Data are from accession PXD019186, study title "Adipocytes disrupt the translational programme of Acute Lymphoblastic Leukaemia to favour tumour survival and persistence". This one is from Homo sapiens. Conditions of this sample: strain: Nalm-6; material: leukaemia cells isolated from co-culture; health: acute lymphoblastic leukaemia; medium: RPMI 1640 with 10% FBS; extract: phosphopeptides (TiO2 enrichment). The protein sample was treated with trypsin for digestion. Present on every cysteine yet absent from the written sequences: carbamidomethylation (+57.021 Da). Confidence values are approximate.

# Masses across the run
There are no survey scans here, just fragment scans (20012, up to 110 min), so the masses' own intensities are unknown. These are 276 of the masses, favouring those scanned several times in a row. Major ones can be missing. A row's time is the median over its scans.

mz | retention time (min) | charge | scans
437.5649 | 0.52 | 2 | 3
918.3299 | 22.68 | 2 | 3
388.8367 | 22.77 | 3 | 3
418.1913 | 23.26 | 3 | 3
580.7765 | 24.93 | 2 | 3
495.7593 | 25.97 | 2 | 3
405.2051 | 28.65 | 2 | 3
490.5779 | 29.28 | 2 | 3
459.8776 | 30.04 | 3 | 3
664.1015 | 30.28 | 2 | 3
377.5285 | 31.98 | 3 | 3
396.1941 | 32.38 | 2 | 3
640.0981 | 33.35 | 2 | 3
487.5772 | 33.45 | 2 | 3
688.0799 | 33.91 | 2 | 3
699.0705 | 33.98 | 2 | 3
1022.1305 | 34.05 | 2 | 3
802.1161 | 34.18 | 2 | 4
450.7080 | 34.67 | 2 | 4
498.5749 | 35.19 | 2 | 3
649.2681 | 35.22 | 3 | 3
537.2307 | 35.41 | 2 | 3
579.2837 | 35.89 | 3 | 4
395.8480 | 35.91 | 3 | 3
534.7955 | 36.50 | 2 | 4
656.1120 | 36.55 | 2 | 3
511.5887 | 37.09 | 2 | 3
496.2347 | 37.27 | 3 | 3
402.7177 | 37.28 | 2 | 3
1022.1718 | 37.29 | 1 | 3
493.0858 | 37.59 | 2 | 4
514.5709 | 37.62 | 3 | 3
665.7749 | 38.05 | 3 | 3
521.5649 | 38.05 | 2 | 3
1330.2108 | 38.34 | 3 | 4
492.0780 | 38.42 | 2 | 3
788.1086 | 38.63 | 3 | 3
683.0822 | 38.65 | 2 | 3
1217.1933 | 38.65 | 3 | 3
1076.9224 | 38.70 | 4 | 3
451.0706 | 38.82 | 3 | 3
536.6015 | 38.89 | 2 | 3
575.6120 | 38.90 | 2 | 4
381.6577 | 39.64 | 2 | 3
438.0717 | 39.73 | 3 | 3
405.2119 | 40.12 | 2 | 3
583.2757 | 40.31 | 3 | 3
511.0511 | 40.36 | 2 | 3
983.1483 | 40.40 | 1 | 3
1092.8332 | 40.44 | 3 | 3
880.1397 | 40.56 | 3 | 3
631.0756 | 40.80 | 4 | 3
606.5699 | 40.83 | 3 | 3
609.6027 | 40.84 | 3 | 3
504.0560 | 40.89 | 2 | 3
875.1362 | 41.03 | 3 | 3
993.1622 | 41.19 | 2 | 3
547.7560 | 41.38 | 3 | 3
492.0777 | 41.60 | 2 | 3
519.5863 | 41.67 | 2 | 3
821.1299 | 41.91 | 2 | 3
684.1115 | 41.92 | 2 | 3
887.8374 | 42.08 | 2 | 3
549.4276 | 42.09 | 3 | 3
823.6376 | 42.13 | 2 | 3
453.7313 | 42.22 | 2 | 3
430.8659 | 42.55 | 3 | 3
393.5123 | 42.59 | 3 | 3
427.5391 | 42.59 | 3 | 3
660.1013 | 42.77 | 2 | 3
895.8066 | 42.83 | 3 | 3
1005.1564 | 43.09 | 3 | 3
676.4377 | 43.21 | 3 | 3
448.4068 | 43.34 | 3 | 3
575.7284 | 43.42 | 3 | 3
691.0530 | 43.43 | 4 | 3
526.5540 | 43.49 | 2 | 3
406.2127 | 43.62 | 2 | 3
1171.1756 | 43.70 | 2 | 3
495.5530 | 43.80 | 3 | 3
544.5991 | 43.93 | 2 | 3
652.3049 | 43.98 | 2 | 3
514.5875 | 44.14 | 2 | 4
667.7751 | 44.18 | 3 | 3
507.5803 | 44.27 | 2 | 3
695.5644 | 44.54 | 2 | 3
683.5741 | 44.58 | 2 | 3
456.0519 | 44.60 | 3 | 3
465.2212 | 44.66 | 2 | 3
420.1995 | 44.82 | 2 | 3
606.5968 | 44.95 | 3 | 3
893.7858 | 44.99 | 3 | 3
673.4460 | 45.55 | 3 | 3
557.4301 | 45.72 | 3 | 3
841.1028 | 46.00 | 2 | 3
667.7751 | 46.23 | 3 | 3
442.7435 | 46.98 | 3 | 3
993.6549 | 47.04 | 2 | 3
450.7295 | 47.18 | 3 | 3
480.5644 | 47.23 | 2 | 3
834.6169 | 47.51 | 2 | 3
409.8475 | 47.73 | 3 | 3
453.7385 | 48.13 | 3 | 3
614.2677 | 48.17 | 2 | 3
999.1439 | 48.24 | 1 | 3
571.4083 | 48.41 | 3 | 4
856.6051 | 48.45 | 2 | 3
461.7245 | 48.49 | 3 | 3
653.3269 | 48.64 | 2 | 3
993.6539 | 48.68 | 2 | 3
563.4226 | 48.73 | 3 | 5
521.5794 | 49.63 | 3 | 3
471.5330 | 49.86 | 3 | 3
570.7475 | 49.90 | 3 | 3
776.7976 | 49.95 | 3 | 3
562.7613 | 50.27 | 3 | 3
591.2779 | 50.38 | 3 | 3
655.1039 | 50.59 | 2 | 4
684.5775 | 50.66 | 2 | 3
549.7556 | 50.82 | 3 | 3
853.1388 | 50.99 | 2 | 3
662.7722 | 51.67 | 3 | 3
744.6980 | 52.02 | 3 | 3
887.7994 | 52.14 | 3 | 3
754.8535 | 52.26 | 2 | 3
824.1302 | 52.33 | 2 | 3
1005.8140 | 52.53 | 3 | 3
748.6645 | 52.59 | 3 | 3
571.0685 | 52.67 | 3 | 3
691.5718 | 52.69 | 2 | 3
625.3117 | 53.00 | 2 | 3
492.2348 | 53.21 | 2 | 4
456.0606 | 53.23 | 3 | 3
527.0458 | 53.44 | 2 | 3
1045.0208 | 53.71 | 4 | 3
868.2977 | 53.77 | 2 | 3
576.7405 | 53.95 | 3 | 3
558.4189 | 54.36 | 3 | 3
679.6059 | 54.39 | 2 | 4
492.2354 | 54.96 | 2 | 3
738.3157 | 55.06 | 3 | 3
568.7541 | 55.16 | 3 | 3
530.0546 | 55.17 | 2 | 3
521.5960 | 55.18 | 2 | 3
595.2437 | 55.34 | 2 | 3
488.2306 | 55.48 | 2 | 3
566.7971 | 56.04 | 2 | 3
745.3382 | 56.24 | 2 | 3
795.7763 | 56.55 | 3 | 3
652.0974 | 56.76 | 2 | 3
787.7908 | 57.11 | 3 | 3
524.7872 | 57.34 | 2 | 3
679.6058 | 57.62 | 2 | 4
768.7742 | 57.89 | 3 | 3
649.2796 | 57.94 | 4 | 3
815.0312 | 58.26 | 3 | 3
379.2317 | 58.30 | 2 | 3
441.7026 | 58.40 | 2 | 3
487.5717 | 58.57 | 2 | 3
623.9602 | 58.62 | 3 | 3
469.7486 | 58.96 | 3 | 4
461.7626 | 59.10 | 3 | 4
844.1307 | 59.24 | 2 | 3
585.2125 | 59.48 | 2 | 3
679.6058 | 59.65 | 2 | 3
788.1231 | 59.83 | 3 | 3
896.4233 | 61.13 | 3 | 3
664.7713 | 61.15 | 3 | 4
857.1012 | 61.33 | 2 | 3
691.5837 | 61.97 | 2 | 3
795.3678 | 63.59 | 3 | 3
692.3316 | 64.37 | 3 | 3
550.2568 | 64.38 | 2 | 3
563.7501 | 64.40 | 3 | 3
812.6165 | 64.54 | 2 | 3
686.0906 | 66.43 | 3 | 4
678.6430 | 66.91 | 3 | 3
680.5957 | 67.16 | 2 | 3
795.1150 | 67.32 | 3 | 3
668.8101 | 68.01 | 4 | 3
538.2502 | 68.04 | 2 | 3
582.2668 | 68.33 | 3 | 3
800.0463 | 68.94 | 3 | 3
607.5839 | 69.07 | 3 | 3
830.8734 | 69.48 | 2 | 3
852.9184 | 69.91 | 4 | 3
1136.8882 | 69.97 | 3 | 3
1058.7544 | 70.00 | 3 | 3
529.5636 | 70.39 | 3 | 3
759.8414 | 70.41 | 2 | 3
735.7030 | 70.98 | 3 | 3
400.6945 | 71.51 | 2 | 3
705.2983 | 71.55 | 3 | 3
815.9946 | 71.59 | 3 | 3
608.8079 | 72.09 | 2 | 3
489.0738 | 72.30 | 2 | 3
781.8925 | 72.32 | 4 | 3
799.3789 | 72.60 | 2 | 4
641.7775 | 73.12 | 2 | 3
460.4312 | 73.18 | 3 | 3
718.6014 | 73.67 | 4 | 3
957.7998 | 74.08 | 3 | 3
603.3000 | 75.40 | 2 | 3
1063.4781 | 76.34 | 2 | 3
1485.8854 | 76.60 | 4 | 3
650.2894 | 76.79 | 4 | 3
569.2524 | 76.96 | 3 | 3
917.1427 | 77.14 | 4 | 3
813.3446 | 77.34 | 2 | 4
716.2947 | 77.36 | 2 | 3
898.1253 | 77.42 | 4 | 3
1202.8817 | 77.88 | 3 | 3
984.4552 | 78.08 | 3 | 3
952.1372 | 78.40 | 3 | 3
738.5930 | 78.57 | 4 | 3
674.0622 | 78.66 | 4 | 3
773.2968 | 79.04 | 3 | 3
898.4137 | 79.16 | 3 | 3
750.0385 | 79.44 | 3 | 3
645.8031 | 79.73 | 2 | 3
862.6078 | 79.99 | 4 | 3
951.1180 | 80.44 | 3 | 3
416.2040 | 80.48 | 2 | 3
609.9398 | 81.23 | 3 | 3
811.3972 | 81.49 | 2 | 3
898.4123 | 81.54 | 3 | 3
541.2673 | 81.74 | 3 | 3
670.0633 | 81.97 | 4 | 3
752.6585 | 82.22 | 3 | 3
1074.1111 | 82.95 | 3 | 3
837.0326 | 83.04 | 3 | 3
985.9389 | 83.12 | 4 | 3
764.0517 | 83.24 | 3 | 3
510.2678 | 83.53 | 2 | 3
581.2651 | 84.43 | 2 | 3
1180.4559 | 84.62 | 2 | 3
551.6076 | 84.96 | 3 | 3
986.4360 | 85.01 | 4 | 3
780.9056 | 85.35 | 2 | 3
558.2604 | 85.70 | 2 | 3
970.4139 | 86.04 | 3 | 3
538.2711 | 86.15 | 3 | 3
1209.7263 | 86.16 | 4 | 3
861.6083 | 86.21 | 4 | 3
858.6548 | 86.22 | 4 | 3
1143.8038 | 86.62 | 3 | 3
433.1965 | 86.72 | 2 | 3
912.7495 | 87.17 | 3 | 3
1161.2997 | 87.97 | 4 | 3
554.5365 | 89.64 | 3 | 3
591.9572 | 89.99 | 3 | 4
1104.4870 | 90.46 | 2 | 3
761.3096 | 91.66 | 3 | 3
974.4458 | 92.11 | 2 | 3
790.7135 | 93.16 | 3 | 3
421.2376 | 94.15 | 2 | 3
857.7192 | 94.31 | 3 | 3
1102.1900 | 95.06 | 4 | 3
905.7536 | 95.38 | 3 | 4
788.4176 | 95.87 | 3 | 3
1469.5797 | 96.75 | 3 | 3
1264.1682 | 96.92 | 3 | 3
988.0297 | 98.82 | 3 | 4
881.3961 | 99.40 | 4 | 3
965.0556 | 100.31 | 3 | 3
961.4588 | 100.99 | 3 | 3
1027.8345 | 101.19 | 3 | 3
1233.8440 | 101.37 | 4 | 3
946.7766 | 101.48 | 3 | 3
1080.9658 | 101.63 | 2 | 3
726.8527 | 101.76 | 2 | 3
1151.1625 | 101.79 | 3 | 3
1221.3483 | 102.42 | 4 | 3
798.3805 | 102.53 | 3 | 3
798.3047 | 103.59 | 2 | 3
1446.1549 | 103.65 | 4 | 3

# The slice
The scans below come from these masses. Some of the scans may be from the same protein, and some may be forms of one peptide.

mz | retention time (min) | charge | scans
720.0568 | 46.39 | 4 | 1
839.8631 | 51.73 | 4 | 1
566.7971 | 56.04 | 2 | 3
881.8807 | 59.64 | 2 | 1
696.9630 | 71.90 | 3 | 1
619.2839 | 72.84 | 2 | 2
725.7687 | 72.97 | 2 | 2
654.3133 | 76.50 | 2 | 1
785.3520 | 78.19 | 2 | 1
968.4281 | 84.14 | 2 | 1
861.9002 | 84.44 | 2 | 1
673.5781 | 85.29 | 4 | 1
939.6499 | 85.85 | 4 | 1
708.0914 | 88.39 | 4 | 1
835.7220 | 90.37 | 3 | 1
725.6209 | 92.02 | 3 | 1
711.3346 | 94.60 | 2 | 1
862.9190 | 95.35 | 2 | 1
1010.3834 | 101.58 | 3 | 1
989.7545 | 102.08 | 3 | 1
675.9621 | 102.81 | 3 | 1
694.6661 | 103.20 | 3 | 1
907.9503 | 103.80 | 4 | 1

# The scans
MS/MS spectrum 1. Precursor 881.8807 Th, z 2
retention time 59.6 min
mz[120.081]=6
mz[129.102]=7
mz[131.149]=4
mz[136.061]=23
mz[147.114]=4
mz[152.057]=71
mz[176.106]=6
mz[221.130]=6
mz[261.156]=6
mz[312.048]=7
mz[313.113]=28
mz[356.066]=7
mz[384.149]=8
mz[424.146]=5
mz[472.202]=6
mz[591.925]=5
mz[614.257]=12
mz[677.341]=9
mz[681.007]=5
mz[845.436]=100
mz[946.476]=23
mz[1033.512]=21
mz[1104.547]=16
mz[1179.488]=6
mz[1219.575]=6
Peak identities:
120.08  imm F
129.10  y1-18
147.11  y1
221.13  a2
261.16  y2
472.20  internal PASSE
677.34  y6
845.44  y8
946.48  y9
1033.51  y10
1104.55  y11
1219.58  y12
Shortlist:
- FTS(ph)QDASTPASSELNK, 50%
- FT(ph)SQDASTPASSELNK, 45%
Localization is not certain.

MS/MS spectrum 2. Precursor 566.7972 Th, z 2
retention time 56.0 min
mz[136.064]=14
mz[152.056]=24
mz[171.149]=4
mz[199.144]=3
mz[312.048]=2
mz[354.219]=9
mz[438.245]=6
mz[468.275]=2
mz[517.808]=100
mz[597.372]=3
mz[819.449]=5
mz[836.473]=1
Peak identities:
171.15  a2
199.14  b2
354.22  y6-98(2+)
438.25  y4-98
468.28  y8-98(2+)
517.81  precursor-98(2+)
597.37  b5
836.47  y7-98
Shortlist:
- VVELRPPS(ph)R, 99%

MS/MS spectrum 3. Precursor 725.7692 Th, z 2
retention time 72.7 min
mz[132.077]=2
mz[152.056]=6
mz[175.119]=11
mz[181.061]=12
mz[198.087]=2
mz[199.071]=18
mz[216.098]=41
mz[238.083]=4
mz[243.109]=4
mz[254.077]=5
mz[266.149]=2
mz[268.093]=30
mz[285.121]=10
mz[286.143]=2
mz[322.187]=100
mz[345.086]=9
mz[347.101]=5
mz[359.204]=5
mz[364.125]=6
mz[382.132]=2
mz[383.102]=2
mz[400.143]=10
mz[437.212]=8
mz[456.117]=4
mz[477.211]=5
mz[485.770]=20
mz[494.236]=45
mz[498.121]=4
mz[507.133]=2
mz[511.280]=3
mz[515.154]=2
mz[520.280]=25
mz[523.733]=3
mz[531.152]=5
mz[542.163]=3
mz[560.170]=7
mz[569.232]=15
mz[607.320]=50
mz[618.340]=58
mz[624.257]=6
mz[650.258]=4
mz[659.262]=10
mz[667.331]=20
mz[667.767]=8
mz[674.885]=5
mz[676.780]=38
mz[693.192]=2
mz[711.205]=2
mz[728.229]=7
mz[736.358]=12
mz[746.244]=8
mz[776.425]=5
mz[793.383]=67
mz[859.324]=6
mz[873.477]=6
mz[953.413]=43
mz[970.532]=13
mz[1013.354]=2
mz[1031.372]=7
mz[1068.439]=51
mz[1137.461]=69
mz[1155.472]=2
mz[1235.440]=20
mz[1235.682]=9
Peak identities:
175.12  y1
198.09  b2-18
199.07  b2-17
216.10  b2
285.12  b3-98
322.19  y2
347.10  internal CGE
400.14  b4-98
437.21  y3
477.21  y8(2+)
494.24  y4
498.12  b4
569.23  y10-98(2+)
607.32  y5
676.78  precursor-98(2+)
736.36  y6
746.24  b7-98
793.38  y7
859.32  b8-98
953.41  y8
1031.37  b10-98
1068.44  y9
1137.46  y10-98
1235.44  y10
Shortlist:
- SQS(ph)DCGELGDFR, 99%

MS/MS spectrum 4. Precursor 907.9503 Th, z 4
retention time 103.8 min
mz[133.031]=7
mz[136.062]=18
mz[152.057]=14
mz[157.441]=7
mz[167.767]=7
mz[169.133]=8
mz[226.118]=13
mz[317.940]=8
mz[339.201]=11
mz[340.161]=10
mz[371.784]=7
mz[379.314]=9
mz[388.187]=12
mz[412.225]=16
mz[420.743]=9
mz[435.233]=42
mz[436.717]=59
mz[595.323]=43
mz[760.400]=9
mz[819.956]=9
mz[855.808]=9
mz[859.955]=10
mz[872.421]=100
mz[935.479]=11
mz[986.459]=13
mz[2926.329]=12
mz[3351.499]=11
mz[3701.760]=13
Peak identities:
226.12  internal PQ
339.20  internal PQL
340.16  internal PNQ
388.19  y6(2+)
435.23  y3
436.72  y7(2+)
595.32  b6
872.42  y7
986.46  y8
Shortlist:
- GSHSLLPNQVPVPQLPVQSATS(ph)PDLNPPQDPYR, 40%
- GSHSLLPNQVPVPQLPVQSAT(ph)SPDLNPPQDPYR, 10%
- GSHSLLPNQVPVPQLPVQS(ph)ATSPDLNPPQDPYR, 5%
Localization is not certain.

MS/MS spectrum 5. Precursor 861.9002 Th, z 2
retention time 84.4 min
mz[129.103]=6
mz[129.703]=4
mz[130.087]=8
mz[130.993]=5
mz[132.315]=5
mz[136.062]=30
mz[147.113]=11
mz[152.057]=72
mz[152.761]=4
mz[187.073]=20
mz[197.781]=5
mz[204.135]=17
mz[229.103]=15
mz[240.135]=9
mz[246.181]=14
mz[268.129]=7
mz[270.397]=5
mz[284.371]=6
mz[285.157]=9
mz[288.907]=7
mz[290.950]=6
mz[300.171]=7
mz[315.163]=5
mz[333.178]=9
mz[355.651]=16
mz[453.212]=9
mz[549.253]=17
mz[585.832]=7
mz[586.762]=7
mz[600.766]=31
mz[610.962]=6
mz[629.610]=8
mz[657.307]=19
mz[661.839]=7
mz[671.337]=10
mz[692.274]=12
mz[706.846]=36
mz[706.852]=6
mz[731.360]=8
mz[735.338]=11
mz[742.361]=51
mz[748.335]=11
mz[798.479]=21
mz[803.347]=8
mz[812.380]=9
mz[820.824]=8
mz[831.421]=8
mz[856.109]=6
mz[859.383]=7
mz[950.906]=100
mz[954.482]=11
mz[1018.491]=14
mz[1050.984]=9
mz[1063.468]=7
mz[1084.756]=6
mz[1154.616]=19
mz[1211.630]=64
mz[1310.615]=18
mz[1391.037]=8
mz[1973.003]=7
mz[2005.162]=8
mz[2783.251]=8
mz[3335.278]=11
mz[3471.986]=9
Peak identities:
129.10  y1-18
130.09  y1-17
147.11  y1
187.07  b2
204.14  y2
268.13  b3-18
285.16  internal GVQ
315.16  y3-18
333.18  y3
453.21  b5-18
549.25  y5
731.36  y7-98
1154.62  y11-98
1211.63  y12-98
Shortlist:
- EGVQGPLNVS(ph)LSEEGK, 99%

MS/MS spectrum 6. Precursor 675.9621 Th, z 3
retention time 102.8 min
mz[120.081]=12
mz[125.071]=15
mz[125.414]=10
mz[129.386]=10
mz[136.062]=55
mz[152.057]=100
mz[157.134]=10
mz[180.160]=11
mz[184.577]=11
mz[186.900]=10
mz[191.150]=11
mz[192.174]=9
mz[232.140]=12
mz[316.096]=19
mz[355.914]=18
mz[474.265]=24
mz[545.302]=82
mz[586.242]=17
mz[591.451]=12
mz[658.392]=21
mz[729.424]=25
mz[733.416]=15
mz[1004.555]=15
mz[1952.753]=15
Peak identities:
120.08  imm F
232.14  y2
316.10  b3-98
474.27  y4
545.30  y5
658.39  y6
729.42  y7
1004.56  y9
Shortlist:
- S(ph)MDELNHDFQALALEGR, 90%

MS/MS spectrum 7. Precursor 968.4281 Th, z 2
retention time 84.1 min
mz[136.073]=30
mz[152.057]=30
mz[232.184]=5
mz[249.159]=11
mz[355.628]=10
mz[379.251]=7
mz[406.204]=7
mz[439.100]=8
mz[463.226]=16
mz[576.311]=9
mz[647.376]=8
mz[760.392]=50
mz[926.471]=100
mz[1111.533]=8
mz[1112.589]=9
Peak identities:
136.07  imm Y
249.16  a2
406.20  y4
463.23  y5
576.31  y6
760.39  y8
926.47  y10-98
1111.53  y12-98
Shortlist:
- IYSFTDNAPS(ph)PSIGGSSR, 90%

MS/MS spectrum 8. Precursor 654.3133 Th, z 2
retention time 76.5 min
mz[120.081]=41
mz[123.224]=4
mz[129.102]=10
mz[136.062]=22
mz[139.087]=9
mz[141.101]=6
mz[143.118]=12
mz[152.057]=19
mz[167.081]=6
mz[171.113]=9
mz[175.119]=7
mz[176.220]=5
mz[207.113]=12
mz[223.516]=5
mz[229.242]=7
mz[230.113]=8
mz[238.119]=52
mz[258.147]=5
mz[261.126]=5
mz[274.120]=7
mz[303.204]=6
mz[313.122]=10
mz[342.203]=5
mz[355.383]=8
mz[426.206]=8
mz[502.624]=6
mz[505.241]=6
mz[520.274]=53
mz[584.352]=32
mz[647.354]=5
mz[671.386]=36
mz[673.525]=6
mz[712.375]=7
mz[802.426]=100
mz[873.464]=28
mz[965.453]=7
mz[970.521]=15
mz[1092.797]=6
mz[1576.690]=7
Peak identities:
143.12  a2
171.11  b2
175.12  y1
520.27  y10-98(2+)
584.35  y5
671.39  y6
802.43  y7
873.46  y8
970.52  y9
Shortlist:
- GLS(ph)PAMSPALQR, 99%

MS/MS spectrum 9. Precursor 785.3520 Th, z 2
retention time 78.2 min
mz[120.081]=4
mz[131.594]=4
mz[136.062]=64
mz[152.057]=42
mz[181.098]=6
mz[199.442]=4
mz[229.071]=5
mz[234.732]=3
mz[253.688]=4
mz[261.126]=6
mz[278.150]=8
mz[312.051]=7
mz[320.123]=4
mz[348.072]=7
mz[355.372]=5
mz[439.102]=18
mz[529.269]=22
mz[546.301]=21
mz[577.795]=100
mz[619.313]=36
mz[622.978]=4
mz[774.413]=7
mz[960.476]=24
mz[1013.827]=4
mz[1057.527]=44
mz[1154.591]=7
Peak identities:
120.08  imm F
529.27  y11(2+)
546.30  y6
577.80  y12(2+)
619.31  y13-98(2+)
774.41  y8
960.48  y10
1057.53  y11
1154.59  y12
Shortlist:
- FST(ph)PPGELDGGISGR, 85%

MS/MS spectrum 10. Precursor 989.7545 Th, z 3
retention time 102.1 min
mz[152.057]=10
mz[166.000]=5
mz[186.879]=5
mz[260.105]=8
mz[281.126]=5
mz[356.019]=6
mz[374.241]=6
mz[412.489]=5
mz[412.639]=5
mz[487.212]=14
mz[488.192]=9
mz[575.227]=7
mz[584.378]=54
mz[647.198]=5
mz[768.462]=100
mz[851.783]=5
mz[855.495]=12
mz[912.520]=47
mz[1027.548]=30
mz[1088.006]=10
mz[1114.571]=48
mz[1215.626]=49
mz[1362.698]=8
Peak identities:
260.11  b2
374.24  y4
488.19  b4
575.23  b5
584.38  y6
768.46  y8
855.50  y9
912.52  y10
1027.55  y11
1114.57  y12
1215.63  y13
1362.70  y14
Shortlist:
- MQNNSS(ph)PSIS(ph)PNTSFTSDGSPSPLGGIK, 45%
- MQNNSSPS(ph)IS(ph)PNTSFTSDGSPSPLGGIK, 15%
- MQNNSS(ph)PS(ph)ISPNTSFTSDGSPSPLGGIK, 5%
Localization is not certain.

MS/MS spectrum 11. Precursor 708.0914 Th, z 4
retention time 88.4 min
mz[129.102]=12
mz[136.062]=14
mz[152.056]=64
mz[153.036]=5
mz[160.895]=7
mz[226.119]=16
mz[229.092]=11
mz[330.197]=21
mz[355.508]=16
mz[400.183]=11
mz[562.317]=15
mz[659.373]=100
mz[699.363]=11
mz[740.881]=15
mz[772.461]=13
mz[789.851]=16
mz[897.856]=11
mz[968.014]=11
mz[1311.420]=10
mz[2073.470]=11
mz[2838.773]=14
Peak identities:
129.10  y1-18
226.12  b2-18
400.18  internal PSSQ
562.32  y5
659.37  y6
699.36  b13-98(2+)
772.46  y7
789.85  b14-98(2+)
Shortlist:
- KDLS(ph)LGLDDSRTNT(ph)PQGVLPSSQLK, 25%
- KDLSLGLDDS(ph)RTNT(ph)PQGVLPSSQLK, 20%
- KDLSLGLDDSRT(ph)NT(ph)PQGVLPSSQLK, 10%
Localization is not certain.

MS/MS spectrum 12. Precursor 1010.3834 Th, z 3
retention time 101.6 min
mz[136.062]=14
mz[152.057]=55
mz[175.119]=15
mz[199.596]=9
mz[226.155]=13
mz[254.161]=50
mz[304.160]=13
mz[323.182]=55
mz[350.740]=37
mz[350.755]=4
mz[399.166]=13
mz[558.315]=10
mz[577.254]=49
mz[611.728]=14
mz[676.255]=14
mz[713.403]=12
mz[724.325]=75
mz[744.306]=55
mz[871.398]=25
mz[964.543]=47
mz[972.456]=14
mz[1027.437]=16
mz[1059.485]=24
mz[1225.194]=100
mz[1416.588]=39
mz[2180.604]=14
Peak identities:
175.12  y1
254.16  b2
304.16  y2
323.18  b3-98
399.17  internal PWD
577.25  y5
724.33  y6
744.31  b6
871.40  y7
972.46  y8
1027.44  b8
1059.49  y9
1416.59  y13-98
Shortlist:
- RPS(ph)PPEPWDEEDGAS(ph)CSTFFGSEER, 90%
- RPS(ph)PPEPWDEEDGASCS(ph)TFFGSEER, 5%
Localization is not certain.

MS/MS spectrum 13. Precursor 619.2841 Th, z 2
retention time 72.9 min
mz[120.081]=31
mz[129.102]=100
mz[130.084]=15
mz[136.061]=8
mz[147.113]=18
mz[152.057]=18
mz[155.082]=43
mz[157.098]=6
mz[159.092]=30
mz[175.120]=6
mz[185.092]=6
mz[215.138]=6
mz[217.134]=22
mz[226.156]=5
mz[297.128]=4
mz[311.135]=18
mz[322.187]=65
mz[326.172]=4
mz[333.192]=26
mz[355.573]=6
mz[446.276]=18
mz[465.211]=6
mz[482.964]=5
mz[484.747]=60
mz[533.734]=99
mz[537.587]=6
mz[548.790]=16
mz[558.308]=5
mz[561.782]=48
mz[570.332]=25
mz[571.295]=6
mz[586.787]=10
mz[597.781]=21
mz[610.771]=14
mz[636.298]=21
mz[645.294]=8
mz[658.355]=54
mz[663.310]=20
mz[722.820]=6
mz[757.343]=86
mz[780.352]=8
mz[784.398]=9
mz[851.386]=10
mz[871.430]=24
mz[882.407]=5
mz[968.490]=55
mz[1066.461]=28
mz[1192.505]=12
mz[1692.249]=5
Peak identities:
120.08  imm F
175.12  y1
322.19  y2
610.77  precursor-17(2+)
784.40  y6
871.43  y7
Shortlist:
- KT(ph)GSISFDFR, 75%

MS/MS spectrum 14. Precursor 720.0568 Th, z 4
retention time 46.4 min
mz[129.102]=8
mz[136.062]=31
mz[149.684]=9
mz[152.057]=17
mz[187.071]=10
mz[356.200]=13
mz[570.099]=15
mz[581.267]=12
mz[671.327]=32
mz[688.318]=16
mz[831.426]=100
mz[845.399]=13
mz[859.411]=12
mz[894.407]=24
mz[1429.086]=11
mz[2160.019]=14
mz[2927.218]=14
Peak identities:
129.10  y1-18
187.07  b2
831.43  y9
845.40  y17-98(2+)
894.41  y17(2+)
Shortlist:
- ADTEGKS(ph)PSHSSSNRPFT(ph)PPTSTGGSK, 15%
- ADTEGKS(ph)PSHSSS(ph)NRPFTPPTSTGGSK, 10%
- ADTEGKS(ph)PSHSS(ph)SNRPFTPPTSTGGSK, 10%
- ADTEGKS(ph)PSHS(ph)SSNRPFTPPTSTGGSK, 5%
Localization is not certain.

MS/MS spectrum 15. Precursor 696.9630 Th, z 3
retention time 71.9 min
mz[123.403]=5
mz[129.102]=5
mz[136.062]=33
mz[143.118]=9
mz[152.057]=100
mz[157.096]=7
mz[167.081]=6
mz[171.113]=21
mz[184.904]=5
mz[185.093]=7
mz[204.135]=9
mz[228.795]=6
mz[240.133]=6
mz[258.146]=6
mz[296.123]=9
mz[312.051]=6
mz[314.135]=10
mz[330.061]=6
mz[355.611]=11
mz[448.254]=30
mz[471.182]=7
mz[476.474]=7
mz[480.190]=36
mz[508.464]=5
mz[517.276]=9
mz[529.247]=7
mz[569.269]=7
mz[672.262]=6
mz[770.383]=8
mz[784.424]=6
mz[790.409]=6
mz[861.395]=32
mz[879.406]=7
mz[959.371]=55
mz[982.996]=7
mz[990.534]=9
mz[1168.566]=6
Peak identities:
129.10  y1-18
143.12  a2
157.10  internal PS-28
167.08  internal PS-18
171.11  b2
185.09  internal PS
204.14  y2
240.13  b3-18
258.15  b3
296.12  internal PSE-18
314.14  internal PSE
448.25  y4
471.18  y8-18(2+)
480.19  y8(2+)
517.28  y5-98
861.40  y8-98
959.37  y8
Shortlist:
- VASMAQSAPSEAPSCS(ph)PFGK, 85%

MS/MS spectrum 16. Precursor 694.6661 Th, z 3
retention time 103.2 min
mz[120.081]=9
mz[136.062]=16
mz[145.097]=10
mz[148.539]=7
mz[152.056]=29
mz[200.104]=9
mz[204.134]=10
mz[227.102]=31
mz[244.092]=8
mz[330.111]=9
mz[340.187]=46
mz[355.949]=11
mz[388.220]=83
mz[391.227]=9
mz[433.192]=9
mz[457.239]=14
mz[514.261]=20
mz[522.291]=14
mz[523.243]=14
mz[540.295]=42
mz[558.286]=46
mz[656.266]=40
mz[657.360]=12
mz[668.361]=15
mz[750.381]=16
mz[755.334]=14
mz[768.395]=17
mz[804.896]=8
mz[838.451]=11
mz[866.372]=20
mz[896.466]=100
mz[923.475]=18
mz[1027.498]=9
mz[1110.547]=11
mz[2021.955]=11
Peak identities:
200.10  internal AQ
204.13  y2
227.10  internal PE
244.09  internal QD
340.19  b3
388.22  y4
433.19  y8-18(2+)
457.24  y5-98
522.29  b5-18
540.30  b5
558.29  y6-98
656.27  y6
657.36  y7-98
668.36  internal PEISIQ
755.33  y7
866.37  y8-17
896.47  b8
1027.50  b9
1110.55  b10-18
Shortlist:
- IPEISIQDMTAQVTS(ph)PSGK, 98%

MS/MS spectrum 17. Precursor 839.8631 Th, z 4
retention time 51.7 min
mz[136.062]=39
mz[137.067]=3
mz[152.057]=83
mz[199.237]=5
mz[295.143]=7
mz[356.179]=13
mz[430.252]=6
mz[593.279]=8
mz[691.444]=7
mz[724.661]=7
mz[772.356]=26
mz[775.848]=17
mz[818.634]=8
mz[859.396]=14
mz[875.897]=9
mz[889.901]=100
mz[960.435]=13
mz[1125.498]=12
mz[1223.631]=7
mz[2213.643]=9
Peak identities:
593.28  y11(2+)
772.36  y7
775.85  b14(2+)
859.40  y8
889.90  b16(2+)
960.44  y9
1125.50  b10
Shortlist:
- RSSEEVDGQHPAQEEVPES(ph)PQTSGPEAENR, 60%

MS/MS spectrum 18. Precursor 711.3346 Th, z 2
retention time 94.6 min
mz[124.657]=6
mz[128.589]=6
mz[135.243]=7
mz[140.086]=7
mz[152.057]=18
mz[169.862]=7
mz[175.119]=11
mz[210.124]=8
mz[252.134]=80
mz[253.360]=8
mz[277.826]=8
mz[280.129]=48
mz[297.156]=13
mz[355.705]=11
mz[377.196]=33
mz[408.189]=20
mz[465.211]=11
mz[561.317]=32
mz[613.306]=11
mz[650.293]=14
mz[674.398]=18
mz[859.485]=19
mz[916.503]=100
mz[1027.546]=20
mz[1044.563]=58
Peak identities:
175.12  y1
280.13  b3-98
377.20  y3
408.19  b4-98
465.21  b5-98
561.32  y5
650.29  b7-98
674.40  y6
859.49  y8
916.50  y9
1027.55  y10-17
1044.56  y10
Shortlist:
- (ac)-AS(ph)PQGGQIAIAMR, 99%

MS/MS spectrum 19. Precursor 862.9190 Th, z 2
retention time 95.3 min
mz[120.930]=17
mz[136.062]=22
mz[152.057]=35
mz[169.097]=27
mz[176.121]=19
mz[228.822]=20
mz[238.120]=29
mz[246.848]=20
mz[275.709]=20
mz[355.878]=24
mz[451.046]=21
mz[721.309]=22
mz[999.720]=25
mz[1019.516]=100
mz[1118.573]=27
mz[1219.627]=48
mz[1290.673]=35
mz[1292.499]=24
Peak identities:
169.10  b2
238.12  b3-98
1019.52  y9
1118.57  y10
1219.63  y11
1290.67  y12
Shortlist:
- APS(ph)VATVGSICDLNLK, 90%

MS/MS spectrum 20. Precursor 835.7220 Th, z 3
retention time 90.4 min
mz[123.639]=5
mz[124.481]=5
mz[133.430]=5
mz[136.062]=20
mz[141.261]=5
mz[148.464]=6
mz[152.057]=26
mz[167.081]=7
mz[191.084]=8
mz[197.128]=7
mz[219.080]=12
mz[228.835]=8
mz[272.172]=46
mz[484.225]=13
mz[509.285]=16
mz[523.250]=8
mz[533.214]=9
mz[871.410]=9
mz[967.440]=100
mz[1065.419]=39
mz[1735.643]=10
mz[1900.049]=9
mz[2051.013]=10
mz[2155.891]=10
Peak identities:
191.08  a2
197.13  internal PV
219.08  b2
272.17  y2
484.23  b5-18
509.29  y5-98
533.21  y9(2+)
967.44  y9-98
1065.42  y9
Shortlist:
- SMVSPVPSPTGTISVPNSCPAS(ph)PR, 60%

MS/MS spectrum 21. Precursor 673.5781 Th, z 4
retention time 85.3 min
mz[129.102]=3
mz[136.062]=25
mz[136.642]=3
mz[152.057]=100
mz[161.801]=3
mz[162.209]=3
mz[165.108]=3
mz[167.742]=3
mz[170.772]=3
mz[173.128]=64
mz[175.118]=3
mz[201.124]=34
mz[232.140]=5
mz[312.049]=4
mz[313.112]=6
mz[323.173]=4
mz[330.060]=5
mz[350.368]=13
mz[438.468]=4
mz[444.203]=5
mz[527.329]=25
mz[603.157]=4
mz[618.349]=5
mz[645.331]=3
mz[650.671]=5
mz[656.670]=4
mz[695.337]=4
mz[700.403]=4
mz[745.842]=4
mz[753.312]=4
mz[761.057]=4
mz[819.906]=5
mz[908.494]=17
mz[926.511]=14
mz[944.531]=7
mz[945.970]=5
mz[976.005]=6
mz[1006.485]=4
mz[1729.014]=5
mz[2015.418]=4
Peak identities:
173.13  a2
175.12  y1
201.12  b2
232.14  y2
527.33  y5
819.91  y15-98(2+)
908.49  y9-98
Shortlist:
- SLLGDSAPTLHLNKGT(ph)PSQS(ph)PVVGR, 65%
- SLLGDSAPTLHLNKGT(ph)PS(ph)QSPVVGR, 10%
- SLLGDS(ph)APTLHLNKGTPSQS(ph)PVVGR, 5%
Localization is not certain.

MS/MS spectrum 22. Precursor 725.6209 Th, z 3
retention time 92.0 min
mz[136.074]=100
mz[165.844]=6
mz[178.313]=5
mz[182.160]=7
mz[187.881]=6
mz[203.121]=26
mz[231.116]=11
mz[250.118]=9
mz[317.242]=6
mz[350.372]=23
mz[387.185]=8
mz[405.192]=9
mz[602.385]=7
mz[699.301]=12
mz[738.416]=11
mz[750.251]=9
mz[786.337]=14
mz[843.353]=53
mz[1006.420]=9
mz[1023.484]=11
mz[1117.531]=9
Peak identities:
136.07  imm Y
203.12  a2
231.12  b2
387.19  y3-18
405.19  y3
699.30  y5
750.25  b7-18
786.34  y6
843.35  y7
1006.42  y8
Shortlist:
- MVGS(ph)PDTVGMNYGSYMEEK, 85%
- MVGSPDT(ph)VGMNYGSYMEEK, 5%
Localization is not certain.

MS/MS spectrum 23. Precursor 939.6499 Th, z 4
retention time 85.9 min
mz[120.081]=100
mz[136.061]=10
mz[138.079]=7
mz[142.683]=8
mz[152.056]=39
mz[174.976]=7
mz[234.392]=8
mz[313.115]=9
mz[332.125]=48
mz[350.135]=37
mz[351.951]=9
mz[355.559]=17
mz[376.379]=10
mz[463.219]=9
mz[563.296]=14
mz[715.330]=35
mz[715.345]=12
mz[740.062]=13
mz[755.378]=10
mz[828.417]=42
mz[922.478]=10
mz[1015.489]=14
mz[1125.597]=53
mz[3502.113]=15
Peak identities: no ion series assigned
Shortlist: no peptide assigned

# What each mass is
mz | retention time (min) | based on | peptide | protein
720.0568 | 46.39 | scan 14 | ADTEGKS(ph)PSHSSSNRPFT(ph)PPTSTGGSK (only a guess) | MED1, if the peptide is right
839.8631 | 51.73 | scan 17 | RSSEEVDGQHPAQEEVPES(ph)PQTSGPEAENR (uncertain) | RCSD1, if the peptide is right
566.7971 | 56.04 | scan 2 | VVELRPPS(ph)R | PHRF1
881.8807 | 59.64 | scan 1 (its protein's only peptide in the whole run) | FTS(ph)QDASTPASSELNK (site uncertain) | CLSPN (rests on one peptide)
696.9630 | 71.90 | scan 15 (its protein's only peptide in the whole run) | VASMAQSAPSEAPSCS(ph)PFGK | MPP1 (rests on one peptide)
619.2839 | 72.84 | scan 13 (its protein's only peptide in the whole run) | KT(ph)GSISFDFR (uncertain) | NRXN1, if the peptide is right (rests on one peptide)
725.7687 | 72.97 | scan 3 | SQS(ph)DCGELGDFR | RCSD1
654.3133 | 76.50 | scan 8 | GLS(ph)PAMSPALQR | ESS2
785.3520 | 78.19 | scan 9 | FST(ph)PPGELDGGISGR | BCL11A
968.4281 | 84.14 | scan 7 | IYSFTDNAPS(ph)PSIGGSSR | ZNF609
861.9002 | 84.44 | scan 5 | EGVQGPLNVS(ph)LSEEGK | TPR
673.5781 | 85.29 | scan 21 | SLLGDSAPTLHLNKGT(ph)PSQS(ph)PVVGR (site uncertain) | AGFG1
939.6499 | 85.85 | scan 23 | unknown | -
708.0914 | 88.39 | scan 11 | KDLS(ph)LGLDDSRTNT(ph)PQGVLPSSQLK (only a guess) | CDK13, if the peptide is right
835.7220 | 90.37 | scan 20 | SMVSPVPSPTGTISVPNSCPAS(ph)PR (uncertain) | FOXK1, if the peptide is right
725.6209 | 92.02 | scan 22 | MVGS(ph)PDTVGMNYGSYMEEK (site uncertain) | ERG
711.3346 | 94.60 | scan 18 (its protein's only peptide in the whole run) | (ac)-AS(ph)PQGGQIAIAMR | PCGF1 (rests on one peptide)
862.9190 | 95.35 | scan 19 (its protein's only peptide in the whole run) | APS(ph)VATVGSICDLNLK | FLNB (rests on one peptide)
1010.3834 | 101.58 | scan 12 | RPS(ph)PPEPWDEEDGAS(ph)CSTFFGSEER (site uncertain) | PHRF1
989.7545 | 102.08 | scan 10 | MQNNSS(ph)PSIS(ph)PNTSFTSDGSPSPLGGIK (only a guess) | XRN2, if the peptide is right
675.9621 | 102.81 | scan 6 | S(ph)MDELNHDFQALALEGR | PUM1
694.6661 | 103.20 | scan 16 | IPEISIQDMTAQVTS(ph)PSGK | FLNA
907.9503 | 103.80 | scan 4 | GSHSLLPNQVPVPQLPVQSATS(ph)PDLNPPQDPYR (only a guess) | TCF4, if the peptide is right

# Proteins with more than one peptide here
- Scans 2 and 12: 2 peptides of PHD and RING finger domain-containing protein 1 (PHRF1, Q9P1Y6). These scans cover residues 934-958 and 984-992 of its 1649 residues.